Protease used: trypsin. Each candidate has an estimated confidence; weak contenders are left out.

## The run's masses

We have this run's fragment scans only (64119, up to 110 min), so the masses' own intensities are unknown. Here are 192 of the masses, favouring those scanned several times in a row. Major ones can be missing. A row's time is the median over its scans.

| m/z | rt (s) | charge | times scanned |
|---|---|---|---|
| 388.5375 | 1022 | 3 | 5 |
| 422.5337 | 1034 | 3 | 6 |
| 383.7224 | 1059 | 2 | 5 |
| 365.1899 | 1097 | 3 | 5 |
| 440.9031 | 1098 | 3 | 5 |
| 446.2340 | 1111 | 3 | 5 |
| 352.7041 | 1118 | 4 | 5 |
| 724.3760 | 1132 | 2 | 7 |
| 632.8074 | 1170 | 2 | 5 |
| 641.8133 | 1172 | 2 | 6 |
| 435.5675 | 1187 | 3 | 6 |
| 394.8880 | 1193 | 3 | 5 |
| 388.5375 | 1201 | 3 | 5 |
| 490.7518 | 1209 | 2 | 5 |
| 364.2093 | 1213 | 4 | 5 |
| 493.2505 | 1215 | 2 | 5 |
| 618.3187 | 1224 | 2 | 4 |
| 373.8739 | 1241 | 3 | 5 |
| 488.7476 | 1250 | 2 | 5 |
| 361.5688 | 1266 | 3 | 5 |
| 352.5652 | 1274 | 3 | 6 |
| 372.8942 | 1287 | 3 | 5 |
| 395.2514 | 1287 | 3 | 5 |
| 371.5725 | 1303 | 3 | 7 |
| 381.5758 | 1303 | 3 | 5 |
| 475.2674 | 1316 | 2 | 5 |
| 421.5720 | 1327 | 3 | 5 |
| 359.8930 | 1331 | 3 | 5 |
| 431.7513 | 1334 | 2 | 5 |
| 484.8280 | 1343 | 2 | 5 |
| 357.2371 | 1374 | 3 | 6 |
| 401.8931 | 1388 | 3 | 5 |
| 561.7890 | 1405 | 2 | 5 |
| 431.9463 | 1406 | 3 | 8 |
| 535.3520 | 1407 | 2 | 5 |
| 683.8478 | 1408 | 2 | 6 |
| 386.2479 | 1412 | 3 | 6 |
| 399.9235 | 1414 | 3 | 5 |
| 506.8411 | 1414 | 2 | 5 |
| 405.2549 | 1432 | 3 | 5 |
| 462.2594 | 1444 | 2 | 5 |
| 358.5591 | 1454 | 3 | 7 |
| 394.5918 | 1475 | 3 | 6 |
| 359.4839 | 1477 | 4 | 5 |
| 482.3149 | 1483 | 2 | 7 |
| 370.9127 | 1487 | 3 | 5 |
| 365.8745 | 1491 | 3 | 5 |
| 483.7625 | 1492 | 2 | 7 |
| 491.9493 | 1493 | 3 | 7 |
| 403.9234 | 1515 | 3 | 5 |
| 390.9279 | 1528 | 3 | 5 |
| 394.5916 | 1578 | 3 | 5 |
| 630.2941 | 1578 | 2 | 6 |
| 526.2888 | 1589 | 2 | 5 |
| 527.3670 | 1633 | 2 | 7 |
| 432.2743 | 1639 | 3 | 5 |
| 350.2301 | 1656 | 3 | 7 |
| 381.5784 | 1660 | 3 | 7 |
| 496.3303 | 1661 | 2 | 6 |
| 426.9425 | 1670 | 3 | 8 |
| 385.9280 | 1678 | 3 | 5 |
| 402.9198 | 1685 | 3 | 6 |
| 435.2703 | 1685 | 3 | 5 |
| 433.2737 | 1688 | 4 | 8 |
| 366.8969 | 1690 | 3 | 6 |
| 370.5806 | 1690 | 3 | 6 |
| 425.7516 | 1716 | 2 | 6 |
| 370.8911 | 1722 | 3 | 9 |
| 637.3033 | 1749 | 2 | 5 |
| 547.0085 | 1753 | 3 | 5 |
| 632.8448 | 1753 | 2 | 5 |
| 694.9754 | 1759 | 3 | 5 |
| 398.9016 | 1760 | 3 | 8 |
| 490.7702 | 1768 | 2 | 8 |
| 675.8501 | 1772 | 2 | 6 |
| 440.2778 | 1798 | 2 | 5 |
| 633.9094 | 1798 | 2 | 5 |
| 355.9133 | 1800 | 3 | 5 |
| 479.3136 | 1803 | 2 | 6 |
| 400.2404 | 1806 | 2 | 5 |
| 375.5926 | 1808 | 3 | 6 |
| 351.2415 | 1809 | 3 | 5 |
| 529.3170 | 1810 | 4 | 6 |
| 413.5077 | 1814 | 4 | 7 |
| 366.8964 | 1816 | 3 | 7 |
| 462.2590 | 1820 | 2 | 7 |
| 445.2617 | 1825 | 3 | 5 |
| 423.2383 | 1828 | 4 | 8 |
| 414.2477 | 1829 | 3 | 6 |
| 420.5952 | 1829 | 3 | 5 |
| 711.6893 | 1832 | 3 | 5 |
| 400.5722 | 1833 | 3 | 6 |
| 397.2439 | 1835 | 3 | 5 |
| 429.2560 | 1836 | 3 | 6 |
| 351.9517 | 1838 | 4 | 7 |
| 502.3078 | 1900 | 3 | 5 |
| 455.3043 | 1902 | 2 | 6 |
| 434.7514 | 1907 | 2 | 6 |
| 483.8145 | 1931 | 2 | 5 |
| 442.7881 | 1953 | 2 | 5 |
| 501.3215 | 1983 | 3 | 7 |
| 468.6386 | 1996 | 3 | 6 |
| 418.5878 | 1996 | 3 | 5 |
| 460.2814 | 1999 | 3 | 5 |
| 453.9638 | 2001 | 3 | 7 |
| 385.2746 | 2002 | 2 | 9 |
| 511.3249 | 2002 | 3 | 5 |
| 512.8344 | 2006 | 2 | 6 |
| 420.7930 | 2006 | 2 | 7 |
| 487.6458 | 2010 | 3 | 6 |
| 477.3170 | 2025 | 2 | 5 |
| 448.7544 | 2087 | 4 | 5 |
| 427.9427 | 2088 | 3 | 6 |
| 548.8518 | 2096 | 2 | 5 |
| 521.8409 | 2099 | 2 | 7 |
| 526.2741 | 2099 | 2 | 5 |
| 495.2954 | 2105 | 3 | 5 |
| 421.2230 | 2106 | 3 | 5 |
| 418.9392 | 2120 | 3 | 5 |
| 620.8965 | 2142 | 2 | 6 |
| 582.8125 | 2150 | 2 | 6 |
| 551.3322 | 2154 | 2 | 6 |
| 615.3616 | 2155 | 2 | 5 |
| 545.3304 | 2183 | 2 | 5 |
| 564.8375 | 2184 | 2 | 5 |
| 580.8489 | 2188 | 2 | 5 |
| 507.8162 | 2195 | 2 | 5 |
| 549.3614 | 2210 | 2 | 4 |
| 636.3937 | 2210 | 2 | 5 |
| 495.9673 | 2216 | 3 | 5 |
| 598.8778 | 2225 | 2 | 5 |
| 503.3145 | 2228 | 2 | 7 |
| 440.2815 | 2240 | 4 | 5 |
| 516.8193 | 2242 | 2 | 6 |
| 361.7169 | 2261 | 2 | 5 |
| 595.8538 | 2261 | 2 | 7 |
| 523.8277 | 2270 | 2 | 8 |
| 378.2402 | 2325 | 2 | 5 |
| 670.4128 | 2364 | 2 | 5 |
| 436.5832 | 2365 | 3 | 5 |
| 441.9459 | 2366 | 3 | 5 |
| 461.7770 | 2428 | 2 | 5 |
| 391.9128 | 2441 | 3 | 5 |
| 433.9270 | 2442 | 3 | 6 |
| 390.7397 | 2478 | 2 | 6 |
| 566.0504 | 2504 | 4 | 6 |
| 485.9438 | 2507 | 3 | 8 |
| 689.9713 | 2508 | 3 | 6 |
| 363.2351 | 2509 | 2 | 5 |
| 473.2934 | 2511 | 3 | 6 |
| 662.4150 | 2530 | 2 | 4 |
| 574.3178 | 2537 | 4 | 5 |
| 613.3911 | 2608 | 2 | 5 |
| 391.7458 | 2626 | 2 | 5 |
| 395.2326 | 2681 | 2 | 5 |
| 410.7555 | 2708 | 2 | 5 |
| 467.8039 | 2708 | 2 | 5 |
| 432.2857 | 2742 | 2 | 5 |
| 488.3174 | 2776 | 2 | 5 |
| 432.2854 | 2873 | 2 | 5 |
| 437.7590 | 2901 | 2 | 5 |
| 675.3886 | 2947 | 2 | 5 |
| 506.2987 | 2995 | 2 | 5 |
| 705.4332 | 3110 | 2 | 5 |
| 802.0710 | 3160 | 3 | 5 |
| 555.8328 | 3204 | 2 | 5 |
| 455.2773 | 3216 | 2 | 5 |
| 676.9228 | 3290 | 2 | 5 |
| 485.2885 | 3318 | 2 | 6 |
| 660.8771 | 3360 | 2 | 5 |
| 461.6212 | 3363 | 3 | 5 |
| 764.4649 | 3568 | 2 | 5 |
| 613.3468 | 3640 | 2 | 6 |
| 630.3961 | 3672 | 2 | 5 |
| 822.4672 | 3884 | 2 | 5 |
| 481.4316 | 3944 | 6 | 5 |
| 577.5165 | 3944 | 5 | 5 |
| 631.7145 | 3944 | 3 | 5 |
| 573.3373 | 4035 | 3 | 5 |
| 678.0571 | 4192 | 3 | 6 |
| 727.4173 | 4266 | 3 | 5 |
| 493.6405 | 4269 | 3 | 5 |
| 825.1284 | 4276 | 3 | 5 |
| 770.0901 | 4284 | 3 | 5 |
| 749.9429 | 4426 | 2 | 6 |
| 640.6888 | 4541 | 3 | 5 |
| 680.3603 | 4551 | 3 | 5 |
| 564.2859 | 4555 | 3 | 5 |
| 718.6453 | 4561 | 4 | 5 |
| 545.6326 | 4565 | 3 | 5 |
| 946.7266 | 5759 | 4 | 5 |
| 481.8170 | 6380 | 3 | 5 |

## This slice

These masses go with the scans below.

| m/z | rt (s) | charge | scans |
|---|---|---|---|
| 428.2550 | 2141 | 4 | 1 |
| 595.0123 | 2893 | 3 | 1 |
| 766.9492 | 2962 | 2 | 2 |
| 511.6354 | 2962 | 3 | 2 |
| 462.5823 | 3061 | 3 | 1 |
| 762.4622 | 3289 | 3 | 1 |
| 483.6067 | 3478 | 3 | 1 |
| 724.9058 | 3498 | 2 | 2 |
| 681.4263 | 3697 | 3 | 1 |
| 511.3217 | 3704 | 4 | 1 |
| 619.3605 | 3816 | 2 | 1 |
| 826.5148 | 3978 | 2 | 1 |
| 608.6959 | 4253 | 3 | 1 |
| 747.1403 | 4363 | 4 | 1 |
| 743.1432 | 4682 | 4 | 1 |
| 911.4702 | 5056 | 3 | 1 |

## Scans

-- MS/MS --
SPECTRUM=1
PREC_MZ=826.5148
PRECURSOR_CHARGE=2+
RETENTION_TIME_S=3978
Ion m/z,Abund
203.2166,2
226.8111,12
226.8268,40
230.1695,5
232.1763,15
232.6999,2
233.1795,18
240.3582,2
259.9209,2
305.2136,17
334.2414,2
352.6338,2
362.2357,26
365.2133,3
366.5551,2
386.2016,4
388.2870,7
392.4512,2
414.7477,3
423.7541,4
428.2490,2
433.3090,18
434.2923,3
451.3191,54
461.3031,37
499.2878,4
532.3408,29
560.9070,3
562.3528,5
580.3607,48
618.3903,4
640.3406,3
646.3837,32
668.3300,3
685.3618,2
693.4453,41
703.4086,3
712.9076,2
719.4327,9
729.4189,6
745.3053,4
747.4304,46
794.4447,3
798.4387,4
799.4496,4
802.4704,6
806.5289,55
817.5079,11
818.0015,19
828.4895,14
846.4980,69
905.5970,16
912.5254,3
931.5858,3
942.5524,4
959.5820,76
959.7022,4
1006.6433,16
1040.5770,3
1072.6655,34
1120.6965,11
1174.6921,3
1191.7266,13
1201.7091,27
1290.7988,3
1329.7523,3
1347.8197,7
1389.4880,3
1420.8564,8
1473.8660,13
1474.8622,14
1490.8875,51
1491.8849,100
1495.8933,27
Ion assignments: 451.3191 y1 +K[TMTpro] | 580.3607 y2 +E | 693.4453 y3 +I | 806.5289 y4 +L | 905.5970 y5 +V | 1006.6433 y6 +T | 1120.6965 y7 +N | 1191.7266 y8 +A | 1290.7988 y9 +V | 362.2357 b1 +[TMTpro]-G | 461.3031 b2 +V | 532.3408 b3 +A | 646.3837 b4 +N | 747.4304 b5 +T | 846.4980 b6 +V | 959.5820 b7 +L | 1072.6655 b8 +I | 1201.7091 b9 +E | 434.2923 y1-NH3 | 562.3528 y2-H2O | 1174.6921 y8-NH3 | 729.4189 b5-H2O | 828.4895 b6-H2O | 942.5524 b7-NH3 | 334.2414 a1 | 433.3090 a2 | 618.3903 a4 | 719.4327 a5 | 931.5858 a7 | 817.5079 parent-H2O^2 | 818.0015 parent-NH3^2 | 386.2016 internal-VANT | 428.2490 internal-NTVL | 305.2136 tag ion
Peptide: [TMTpro]-GVANTVLIEK[TMTpro] [confident]

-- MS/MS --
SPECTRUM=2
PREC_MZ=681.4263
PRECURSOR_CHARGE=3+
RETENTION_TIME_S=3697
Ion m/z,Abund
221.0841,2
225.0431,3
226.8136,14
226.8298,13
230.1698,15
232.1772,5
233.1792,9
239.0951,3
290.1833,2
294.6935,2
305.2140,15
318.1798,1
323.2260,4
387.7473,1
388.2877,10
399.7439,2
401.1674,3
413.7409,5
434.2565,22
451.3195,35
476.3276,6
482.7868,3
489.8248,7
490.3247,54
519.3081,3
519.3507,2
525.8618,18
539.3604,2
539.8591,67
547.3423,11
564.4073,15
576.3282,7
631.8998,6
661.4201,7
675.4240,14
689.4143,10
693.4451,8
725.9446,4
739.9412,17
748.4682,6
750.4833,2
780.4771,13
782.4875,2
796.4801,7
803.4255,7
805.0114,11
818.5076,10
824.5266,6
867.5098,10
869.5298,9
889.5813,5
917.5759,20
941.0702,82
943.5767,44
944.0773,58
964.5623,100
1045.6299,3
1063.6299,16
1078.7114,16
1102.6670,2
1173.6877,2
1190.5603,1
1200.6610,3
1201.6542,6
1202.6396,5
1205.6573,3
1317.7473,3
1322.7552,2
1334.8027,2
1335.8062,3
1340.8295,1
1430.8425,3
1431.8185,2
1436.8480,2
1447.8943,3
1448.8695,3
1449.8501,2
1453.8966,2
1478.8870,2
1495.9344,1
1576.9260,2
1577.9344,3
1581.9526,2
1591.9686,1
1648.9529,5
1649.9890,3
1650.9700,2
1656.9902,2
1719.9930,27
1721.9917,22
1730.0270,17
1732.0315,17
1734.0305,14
Ion assignments: 451.3195 y1 +K[TMTpro] | 564.4073 y2 +L | 693.4451 y3 +E | 780.4771 y4 +S | 867.5098 y5 +S | 964.5623 y6 +P | 482.7868 y6^2 | 1063.6299 y7 +V | 1495.9344 y8 +K[TMTpro] | 748.4682 y8^2 | 805.0114 y9^2 +L | 434.2565 b1 +[TMTpro]-E | 547.3423 b2 +L | 490.3247 b3^2 +K[TMTpro] | 1078.7114 b4 +V | 539.8591 b4^2 | 631.8998 b6^2 +PS | 675.4240 b7^2 +S | 739.9412 b8^2 +E | 796.4801 b9^2 +L | 1045.6299 y7-H2O | 519.3507 a2 | 401.1674 internal-PSSE | 305.2140 tag ion
Peptide: [TMTpro]-ELK[TMTpro]VPSSELK[TMTpro] [confident]

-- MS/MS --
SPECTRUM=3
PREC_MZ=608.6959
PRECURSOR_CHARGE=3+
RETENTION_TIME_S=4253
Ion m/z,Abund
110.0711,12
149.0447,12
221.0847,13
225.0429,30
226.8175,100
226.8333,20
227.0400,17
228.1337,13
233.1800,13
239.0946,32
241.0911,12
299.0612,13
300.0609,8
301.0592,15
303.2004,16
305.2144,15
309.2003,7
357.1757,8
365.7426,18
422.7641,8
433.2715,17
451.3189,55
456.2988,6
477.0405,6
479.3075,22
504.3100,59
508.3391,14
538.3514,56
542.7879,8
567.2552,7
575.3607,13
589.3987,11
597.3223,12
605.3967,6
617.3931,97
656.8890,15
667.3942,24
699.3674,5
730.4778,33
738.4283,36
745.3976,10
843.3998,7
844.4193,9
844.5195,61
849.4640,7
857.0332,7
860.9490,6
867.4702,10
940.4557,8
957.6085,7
Ion assignments: 451.3189 y1 +K[TMTpro] | 538.3514 y2 +S | 667.3942 y3 +E | 738.4283 y4 +A | 867.4702 y5 +E | 433.2715 b1 +[TMTpro]-Q | 504.3100 b2 +A | 617.3931 b3 +L | 730.4778 b4 +L | 844.5195 b5 +N | 957.6085 b6 +L | 849.4640 y5-H2O | 589.3987 a3 | 228.1337 internal-LN | 357.1757 internal-NLE | 305.2144 tag ion
Peptide: [TMTpro]-QALLNLEAESK[TMTpro] [confident]

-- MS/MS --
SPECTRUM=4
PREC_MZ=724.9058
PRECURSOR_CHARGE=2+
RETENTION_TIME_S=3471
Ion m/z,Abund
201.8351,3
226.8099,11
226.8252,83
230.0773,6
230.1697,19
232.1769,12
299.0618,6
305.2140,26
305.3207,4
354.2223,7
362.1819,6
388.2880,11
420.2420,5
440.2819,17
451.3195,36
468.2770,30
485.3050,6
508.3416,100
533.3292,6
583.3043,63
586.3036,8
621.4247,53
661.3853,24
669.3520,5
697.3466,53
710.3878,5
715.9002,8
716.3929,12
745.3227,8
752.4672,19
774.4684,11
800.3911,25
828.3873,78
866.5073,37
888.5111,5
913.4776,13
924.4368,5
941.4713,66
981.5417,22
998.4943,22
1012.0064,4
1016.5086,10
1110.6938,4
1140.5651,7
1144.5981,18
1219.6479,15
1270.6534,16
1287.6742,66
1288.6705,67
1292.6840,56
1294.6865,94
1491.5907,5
Ion assignments: 451.3195 y1 +K[TMTpro] | 508.3416 y2 +G | 621.4247 y3 +I | 752.4672 y4 +M | 866.5073 y5 +N | 981.5417 y6 +D | 468.2770 b1 +[TMTpro]-Y | 583.3043 b2 +D | 697.3466 b3 +N | 828.3873 b4 +M | 941.4713 b5 +I | 998.4943 b6 +G | 924.4368 b5-NH3 | 440.2819 a1 | 669.3520 a3 | 800.3911 a4 | 913.4776 a5 | 715.9002 parent-H2O^2 | 716.3929 parent-NH3^2 | 230.0773 internal-DN | 305.2140 tag ion
Peptide: [TMTpro]-YDNMIGK[TMTpro] [confident]

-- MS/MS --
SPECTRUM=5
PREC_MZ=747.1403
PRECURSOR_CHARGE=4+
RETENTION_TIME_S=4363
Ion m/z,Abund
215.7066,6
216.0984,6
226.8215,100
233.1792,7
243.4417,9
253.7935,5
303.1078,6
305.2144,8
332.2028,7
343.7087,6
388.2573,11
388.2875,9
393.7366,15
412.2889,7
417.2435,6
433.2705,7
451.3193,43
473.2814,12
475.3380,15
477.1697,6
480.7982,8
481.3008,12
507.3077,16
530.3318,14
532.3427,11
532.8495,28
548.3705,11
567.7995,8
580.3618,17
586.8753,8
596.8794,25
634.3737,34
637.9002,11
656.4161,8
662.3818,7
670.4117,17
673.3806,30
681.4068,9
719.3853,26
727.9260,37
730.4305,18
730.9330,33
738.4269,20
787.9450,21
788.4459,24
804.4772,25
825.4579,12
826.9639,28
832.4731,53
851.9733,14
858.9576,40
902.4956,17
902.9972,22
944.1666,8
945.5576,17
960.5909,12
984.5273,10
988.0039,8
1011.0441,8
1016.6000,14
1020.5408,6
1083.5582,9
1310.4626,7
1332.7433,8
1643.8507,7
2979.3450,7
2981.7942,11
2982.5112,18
Ion assignments: 451.3193 y1 +K[TMTpro] | 580.3618 y2 +E | 681.4068 y3 +T | 738.4269 y4 +G | 825.4579 y5 +S | 1083.5582 y8 +GSN | 475.3380 b3^2 +[TMTpro]-K[TMTpro]LV | 532.8495 b4^2 +D | 596.8794 b5^2 +Q | 670.4117 b6^2 +F | 727.9260 b7^2 +D | 858.9576 b9^2 +M[Oxidation]D | 332.2028 y3-H2O^2 | 305.2144 tag ion
Peptide: [TMTpro]-K[TMTpro]LVDQFDM[Oxidation]DWGSNSGTEK[TMTpro] [confident]

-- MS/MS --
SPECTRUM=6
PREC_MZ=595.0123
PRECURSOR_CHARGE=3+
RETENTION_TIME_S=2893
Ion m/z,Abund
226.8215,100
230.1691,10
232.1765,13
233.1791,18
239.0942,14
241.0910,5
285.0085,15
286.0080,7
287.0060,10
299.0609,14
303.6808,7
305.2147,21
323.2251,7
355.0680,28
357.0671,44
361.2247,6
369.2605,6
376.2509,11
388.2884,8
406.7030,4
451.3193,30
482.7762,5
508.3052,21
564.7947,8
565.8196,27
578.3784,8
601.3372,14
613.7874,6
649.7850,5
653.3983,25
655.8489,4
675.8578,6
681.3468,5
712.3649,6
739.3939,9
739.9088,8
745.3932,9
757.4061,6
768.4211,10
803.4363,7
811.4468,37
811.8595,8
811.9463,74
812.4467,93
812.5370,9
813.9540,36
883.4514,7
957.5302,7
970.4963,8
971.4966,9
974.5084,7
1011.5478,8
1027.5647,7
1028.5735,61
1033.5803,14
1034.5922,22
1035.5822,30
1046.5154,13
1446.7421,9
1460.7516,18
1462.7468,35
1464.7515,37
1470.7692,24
Ion assignments: 451.3193 y1 +K[TMTpro] | 653.3983 y3 +AM | 768.4211 y4 +D | 883.4514 y5 +D | 1046.5154 y6 +Y | 369.2605 b1^2 +[TMTpro]-K[TMTpro] | 508.3052 b3^2 +YD | 565.8196 b4^2 +D | 601.3372 b5^2 +A | 305.2147 tag ion
Peptide: [TMTpro]-K[TMTpro]YDDAMK[TMTpro] [fairly confident]

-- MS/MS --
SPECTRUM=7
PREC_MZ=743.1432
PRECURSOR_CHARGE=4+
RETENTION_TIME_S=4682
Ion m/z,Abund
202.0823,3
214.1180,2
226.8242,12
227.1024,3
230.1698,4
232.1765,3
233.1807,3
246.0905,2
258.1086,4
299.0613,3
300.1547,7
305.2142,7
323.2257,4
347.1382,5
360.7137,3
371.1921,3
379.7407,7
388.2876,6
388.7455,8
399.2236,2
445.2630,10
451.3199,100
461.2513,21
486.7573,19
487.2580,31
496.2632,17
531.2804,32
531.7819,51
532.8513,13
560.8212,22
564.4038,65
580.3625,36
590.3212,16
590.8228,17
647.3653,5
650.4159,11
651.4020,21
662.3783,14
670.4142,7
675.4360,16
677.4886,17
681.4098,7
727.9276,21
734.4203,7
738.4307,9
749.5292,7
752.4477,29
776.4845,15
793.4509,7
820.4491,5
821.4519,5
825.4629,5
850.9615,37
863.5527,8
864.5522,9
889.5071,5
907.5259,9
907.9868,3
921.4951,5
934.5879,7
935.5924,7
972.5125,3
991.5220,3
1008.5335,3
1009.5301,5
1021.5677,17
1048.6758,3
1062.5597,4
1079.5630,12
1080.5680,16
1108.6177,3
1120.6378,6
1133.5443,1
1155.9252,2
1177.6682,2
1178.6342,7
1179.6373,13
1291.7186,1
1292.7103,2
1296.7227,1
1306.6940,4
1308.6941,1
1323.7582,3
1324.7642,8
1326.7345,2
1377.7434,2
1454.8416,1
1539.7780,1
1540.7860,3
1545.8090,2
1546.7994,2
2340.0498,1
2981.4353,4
Relative to scan 5, this peptide measures about 15.99 Da lighter. The peaks in common include that scan's b4^2, b6^2, b7^2, y1, y2, y3, y4 and y5. Moved by the same mass, divided by the ion's charge: scan 5's b9^2 to 850.9615.
Ion assignments: 451.3199 y1 +K[TMTpro] | 580.3625 y2 +E | 681.4098 y3 +T | 738.4307 y4 +G | 825.4629 y5 +S | 532.8513 b4^2 | 670.4142 b6^2 +QF | 1454.8416 b7 +D | 727.9276 b7^2 | 793.4509 b8^2 +M | 850.9615 b9^2 +D | 972.5125 b11^2 +WG | 360.7137 y4-H2O^2 | 921.4951 y6-H2O | 461.2513 y6-H2O^2 | 1008.5335 y7-H2O | 305.2142 tag ion
Peptide: [TMTpro]-K[TMTpro]LVDQFDMDWGSNSGTEK[TMTpro] [confident]
Apparently also in the isolation window: [TMTpro]-IGTVTMNVGEAVTAEK[TMTpro]/3 at m/z 743.42, with 651.4020 y3 | 675.4360 b4 | 752.4477 y4 | 776.4845 b5 | 907.5259 b6 | 1021.5677 b7 | 1108.6177 y8 | 1120.6378 b8 | 1306.6940 b10 | 1377.7434 b11

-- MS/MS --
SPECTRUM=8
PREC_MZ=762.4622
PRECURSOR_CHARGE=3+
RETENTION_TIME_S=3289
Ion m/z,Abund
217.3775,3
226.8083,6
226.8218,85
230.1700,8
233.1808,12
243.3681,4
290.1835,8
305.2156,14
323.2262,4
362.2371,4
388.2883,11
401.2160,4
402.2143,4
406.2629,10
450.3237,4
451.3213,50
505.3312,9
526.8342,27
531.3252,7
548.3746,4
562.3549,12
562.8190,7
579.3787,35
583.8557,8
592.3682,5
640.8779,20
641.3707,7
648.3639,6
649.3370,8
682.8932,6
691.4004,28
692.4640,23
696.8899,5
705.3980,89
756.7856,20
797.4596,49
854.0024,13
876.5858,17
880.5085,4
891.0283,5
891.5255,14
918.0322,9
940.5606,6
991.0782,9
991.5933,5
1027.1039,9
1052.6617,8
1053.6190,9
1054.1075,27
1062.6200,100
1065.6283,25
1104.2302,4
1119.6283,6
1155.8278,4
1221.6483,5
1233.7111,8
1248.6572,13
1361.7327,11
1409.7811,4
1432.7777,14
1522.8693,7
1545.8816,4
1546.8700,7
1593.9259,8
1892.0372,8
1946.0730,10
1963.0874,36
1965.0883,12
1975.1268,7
Ion assignments: 451.3213 y1 +K[TMTpro] | 579.3787 y2 +Q | 692.4640 y3 +L | 876.5858 y5 +IA | 1233.7111 y8 +NNE | 891.0283 y10^2 +K[TMTpro]D | 940.5606 y11^2 +V | 406.2629 b1 +[TMTpro]-T | 505.3312 b2 +V | 1052.6617 b4 +K[TMTpro]D | 526.8342 b4^2 | 583.8557 b5^2 +N | 640.8779 b6^2 +N | 1409.7811 b7 +E | 705.3980 b7^2 | 1522.8693 b8 +I | 1593.9259 b9 +A | 797.4596 b9^2 | 854.0024 b10^2 +L | 918.0322 b11^2 +Q | 562.3549 y2-NH3 | 696.8899 b7-NH3^2 | 756.7856 parent-NH3^3 | 305.2156 tag ion
Peptide: [TMTpro]-TVK[TMTpro]DNNEIALQK[TMTpro] [confident]

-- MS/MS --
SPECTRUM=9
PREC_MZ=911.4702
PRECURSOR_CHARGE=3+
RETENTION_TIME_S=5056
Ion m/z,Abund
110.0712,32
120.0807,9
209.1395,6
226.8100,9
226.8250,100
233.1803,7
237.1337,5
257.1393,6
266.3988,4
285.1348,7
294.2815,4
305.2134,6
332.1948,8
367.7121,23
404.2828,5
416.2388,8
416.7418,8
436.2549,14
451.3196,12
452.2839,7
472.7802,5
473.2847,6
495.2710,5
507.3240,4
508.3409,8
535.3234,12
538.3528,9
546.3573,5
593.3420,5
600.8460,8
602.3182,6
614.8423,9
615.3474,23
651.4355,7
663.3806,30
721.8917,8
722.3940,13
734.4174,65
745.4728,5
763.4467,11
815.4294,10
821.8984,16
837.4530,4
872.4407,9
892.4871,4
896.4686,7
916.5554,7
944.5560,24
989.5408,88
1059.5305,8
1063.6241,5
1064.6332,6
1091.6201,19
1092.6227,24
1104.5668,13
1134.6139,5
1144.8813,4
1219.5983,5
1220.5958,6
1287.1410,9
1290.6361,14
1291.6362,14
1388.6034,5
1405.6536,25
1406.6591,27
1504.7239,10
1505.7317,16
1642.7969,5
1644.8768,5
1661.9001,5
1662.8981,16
Ion assignments: 593.3420 y5 | 763.4467 y7 +AV | 892.4871 y8 +E | 989.5408 y9 +P | 495.2710 y9^2 | 1104.5668 y10 +D | 1219.5983 y11 +D | 1290.6361 y12 +A | 1405.6536 y13 +N[Deamidated] | 1504.7239 y14 +V | 436.2549 b1 +[TMTpro]-M | 535.3234 b2 +V | 663.3806 b3 +Q | 734.4174 b4 +A | 944.5560 b6 +PI | 1091.6201 b7 +F | 614.8423 b8^2 +H | 721.8917 b10^2 +VN[Deamidated] | 872.4407 b13^2 +ADD | 507.3240 a2 | 916.5554 a6 | 1063.6241 a7 | 209.1395 internal-HV-CO | 237.1337 internal-HV | 257.1393 internal-FH-CO | 285.1348 internal-FH | 110.0712 immonium H | 120.0807 immonium F | 305.2134 tag ion | 722.3940 b10^2+i | 1064.6332 a7+i | 1092.6227 b7+i | 1220.5958 y11+i | 1291.6362 y12+i | 1406.6591 y13+i | 1505.7317 y14+i
Peptide: [TMTpro]-MVQAPIFHVN[Deamidated]ADDPEAVAFVTR [confident]

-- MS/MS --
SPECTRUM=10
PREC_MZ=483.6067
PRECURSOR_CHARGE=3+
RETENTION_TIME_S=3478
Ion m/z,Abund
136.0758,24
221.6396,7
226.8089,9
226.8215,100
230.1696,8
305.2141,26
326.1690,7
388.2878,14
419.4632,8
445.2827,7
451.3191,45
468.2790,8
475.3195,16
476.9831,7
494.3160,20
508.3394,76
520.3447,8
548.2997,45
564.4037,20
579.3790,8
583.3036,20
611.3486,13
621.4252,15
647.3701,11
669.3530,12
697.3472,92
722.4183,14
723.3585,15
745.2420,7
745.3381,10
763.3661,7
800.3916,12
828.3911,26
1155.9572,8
The same neutral mass as scan 4, in a different charge state and at about the same time. The peaks in common include scan 4's b1, b2, b3, b4, y1, y2 and y3.
Ion assignments: 451.3191 y1 +K[TMTpro] | 508.3394 y2 +G | 621.4252 y3 +I | 468.2790 b1 +[TMTpro]-Y | 583.3036 b2 +D | 697.3472 b3 +N | 828.3911 b4 +M | 669.3530 a3 | 800.3916 a4 | 136.0758 immonium Y | 305.2141 tag ion
Peptide: [TMTpro]-YDNMIGK[TMTpro] [confident]

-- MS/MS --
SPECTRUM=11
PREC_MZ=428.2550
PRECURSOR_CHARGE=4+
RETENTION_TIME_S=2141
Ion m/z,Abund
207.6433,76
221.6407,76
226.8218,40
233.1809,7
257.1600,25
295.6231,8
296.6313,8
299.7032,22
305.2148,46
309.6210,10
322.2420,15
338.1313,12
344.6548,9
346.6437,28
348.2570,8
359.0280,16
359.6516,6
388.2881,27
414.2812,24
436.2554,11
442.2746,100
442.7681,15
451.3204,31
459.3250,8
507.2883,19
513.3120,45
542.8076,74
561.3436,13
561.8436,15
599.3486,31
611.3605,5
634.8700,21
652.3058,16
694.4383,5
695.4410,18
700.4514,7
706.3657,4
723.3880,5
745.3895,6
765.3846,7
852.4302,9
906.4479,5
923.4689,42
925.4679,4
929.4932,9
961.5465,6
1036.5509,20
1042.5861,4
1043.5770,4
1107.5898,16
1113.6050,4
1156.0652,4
Ion assignments: 451.3204 y1 +K[TMTpro] | 442.7681 y4^2 +YNR | 507.2883 y5^2 +E | 542.8076 y6^2 +A | 599.3486 y7^2 +I | 634.8700 y8^2 +A | 442.2746 b1 +[TMTpro]-H | 221.6407 b1^2 | 513.3120 b2 +A | 257.1600 b2^2 | 414.2812 a1 | 305.2148 tag ion
Peptide: [TMTpro]-HAIAEYNRK[TMTpro] [confident]

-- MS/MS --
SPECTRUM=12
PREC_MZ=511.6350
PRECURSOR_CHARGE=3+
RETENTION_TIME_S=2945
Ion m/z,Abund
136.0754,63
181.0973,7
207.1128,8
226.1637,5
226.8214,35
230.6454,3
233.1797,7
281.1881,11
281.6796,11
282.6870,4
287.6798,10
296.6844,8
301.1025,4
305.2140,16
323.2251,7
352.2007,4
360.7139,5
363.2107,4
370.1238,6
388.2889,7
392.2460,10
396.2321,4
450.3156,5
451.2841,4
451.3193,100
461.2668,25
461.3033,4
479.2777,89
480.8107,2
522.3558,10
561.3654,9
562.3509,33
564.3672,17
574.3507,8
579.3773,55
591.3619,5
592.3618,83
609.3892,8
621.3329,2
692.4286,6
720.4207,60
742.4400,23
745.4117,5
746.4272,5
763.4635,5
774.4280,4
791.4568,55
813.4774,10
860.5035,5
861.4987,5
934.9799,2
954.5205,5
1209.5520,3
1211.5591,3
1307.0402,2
Ion assignments: 451.3193 y1 +K[TMTpro] | 226.1637 y1^2 | 579.3773 y2 +Q | 742.4400 y3 +Y | 813.4774 y4 +A | 392.2460 b1 +[TMTpro]-S | 479.2777 b2 +S | 592.3618 b3 +L | 720.4207 b4 +Q | 791.4568 b5 +A | 954.5205 b6 +Y | 561.3654 y2-H2O | 562.3509 y2-NH3 | 281.6796 y2-NH3^2 | 363.2107 y3-NH3^2 | 461.2668 b2-H2O | 574.3507 b3-H2O | 774.4280 b5-NH3 | 451.2841 a2 | 564.3672 a3 | 692.4286 a4 | 763.4635 a5 | 136.0754 immonium Y | 305.2140 tag ion
Peptide: [TMTpro]-SSLQAYQK[TMTpro] [confident]

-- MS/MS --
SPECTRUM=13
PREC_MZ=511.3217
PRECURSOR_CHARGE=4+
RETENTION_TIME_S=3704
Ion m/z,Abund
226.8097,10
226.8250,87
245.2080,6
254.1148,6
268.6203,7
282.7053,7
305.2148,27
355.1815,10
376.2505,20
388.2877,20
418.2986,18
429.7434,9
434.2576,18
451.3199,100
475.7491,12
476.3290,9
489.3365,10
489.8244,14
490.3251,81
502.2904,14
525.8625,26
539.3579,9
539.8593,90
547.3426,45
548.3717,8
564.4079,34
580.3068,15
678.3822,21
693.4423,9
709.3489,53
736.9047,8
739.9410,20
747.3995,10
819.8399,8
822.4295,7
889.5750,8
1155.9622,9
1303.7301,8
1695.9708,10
The same neutral mass as scan 2, at another charge and at about the same time. Recurring here: scan 2's b1, b2, b3^2, b4^2, b8^2, y1, y2 and y3.
Ion assignments: 451.3199 y1 +K[TMTpro] | 564.4079 y2 +L | 282.7053 y2^2 | 693.4423 y3 +E | 434.2576 b1 +[TMTpro]-E | 547.3426 b2 +L | 490.3251 b3^2 +K[TMTpro] | 539.8593 b4^2 +V | 739.9410 b8^2 | 305.2148 tag ion
Peptide: [TMTpro]-ELK[TMTpro]VPSSELK[TMTpro] [confident]

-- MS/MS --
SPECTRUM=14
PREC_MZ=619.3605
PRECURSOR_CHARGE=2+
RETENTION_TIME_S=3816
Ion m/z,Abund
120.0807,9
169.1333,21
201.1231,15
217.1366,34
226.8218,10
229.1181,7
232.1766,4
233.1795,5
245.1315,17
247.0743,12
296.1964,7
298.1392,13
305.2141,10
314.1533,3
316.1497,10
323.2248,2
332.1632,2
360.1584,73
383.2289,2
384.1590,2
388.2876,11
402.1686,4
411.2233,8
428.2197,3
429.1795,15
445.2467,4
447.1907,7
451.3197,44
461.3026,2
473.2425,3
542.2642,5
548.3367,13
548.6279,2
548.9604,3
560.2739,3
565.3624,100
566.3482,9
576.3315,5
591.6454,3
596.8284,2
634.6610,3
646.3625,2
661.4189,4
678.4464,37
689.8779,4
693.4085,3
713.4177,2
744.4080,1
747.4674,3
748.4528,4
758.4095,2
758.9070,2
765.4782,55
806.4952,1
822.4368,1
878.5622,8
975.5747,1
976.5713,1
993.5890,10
Ion assignments: 451.3197 y1 +K[TMTpro] | 565.3624 y2 +N | 678.4464 y3 +I | 765.4782 y4 +S | 878.5622 y5 +L | 993.5890 y6 +D | 245.1315 b2 +LM | 360.1584 b3 +D | 473.2425 b4 +L | 560.2739 b5 +S | 548.3367 y2-NH3 | 661.4189 y3-NH3 | 747.4674 y4-H2O | 748.4528 y4-NH3 | 975.5747 y6-H2O | 976.5713 y6-NH3 | 542.2642 b5-H2O | 217.1366 a2 | 332.1632 a3 | 445.2467 a4 | 201.1231 internal-LS | 229.1181 internal-DL | 247.0743 internal-MD | 298.1392 internal-DLS-H2O | 316.1497 internal-DLS | 447.1907 internal-MDLS | 305.2141 tag ion
Peptide: LMDLSINK[TMTpro] [confident]

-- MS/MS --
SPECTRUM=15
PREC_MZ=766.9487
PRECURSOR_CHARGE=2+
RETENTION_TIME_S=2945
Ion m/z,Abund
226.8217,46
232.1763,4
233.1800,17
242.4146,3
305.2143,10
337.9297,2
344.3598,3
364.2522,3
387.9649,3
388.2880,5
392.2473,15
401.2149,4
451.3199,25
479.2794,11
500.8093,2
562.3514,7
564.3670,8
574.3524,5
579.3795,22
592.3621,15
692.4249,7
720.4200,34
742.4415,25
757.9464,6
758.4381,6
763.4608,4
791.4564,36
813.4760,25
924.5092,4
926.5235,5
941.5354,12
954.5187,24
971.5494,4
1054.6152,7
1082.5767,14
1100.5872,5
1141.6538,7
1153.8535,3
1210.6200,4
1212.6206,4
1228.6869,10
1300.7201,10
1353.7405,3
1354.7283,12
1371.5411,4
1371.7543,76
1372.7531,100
Same neutral mass as scan 12, in a different charge state and at about the same time. Shared peaks include scan 12's b3, b4, b5, b6, y1, y2, y3 and y4.
Ion assignments: 451.3199 y1 +K[TMTpro] | 579.3795 y2 +Q | 742.4415 y3 +Y | 813.4760 y4 +A | 941.5354 y5 +Q | 1054.6152 y6 +L | 1141.6538 y7 +S | 392.2473 b1 +[TMTpro]-S | 479.2794 b2 +S | 592.3621 b3 +L | 720.4200 b4 +Q | 791.4564 b5 +A | 954.5187 b6 +Y | 1082.5767 b7 +Q | 562.3514 y2-NH3 | 924.5092 y5-NH3 | 574.3524 b3-H2O | 364.2522 a1 | 564.3670 a3 | 692.4249 a4 | 763.4608 a5 | 926.5235 a6 | 757.9464 parent-H2O^2 | 758.4381 parent-NH3^2 | 305.2143 tag ion
Peptide: [TMTpro]-SSLQAYQK[TMTpro] [confident]

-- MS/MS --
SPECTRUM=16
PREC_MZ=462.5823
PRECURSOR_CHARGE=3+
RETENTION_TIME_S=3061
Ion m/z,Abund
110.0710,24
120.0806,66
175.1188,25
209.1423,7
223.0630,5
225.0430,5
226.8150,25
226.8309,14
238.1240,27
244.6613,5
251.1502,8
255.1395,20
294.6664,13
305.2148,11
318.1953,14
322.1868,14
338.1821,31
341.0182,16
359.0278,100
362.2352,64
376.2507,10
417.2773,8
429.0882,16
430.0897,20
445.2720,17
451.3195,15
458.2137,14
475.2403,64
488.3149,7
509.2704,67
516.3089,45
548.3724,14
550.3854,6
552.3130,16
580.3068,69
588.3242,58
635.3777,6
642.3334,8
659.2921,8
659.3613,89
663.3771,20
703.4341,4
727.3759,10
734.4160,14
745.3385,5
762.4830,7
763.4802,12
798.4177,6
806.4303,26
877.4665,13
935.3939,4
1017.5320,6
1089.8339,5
Ion assignments: 175.1188 y1 +R | 338.1821 y2 +Y | 475.2403 y3 +H | 238.1240 y3^2 | 588.3242 y4 +L | 294.6664 y4^2 | 659.3613 y5 +A | 806.4303 y6 +F | 877.4665 y7 +A | 362.2352 b1 +[TMTpro]-G | 509.2704 b2 +M[Oxidation] | 580.3068 b3 +A | 727.3759 b4 +F | 798.4177 b5 +A | 458.2137 y3-NH3 | 642.3334 y5-NH3 | 445.2720 b2-CH4SO | 516.3089 b3-CH4SO | 663.3771 b4-CH4SO | 734.4160 b5-CH4SO | 552.3130 a3 | 251.1502 internal-LH | 322.1868 internal-ALH | 110.0710 immonium H | 120.0806 immonium F | 305.2148 tag ion
Peptide: [TMTpro]-GM[Oxidation]AFALHYR [confident]

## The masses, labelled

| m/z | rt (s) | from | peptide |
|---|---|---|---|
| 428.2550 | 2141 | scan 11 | [TMTpro]-HAIAEYNRK[TMTpro] |
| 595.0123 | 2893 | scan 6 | [TMTpro]-K[TMTpro]YDDAMK[TMTpro] |
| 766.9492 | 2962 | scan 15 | [TMTpro]-SSLQAYQK[TMTpro] |
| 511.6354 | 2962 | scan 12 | [TMTpro]-SSLQAYQK[TMTpro] |
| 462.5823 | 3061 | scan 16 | [TMTpro]-GM[Oxidation]AFALHYR |
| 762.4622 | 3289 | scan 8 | [TMTpro]-TVK[TMTpro]DNNEIALQK[TMTpro] |
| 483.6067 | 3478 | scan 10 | [TMTpro]-YDNMIGK[TMTpro] |
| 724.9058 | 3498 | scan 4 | [TMTpro]-YDNMIGK[TMTpro] |
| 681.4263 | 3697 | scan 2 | [TMTpro]-ELK[TMTpro]VPSSELK[TMTpro] |
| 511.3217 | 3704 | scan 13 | [TMTpro]-ELK[TMTpro]VPSSELK[TMTpro] |
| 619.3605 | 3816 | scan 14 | LMDLSINK[TMTpro] |
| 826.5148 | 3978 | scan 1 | [TMTpro]-GVANTVLIEK[TMTpro] |
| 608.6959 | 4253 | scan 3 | [TMTpro]-QALLNLEAESK[TMTpro] |
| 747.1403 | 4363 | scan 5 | [TMTpro]-K[TMTpro]LVDQFDM[Oxidation]DWGSNSGTEK[TMTpro] |
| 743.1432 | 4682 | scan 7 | [TMTpro]-K[TMTpro]LVDQFDMDWGSNSGTEK[TMTpro] |
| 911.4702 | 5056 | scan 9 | [TMTpro]-MVQAPIFHVN[Deamidated]ADDPEAVAFVTR |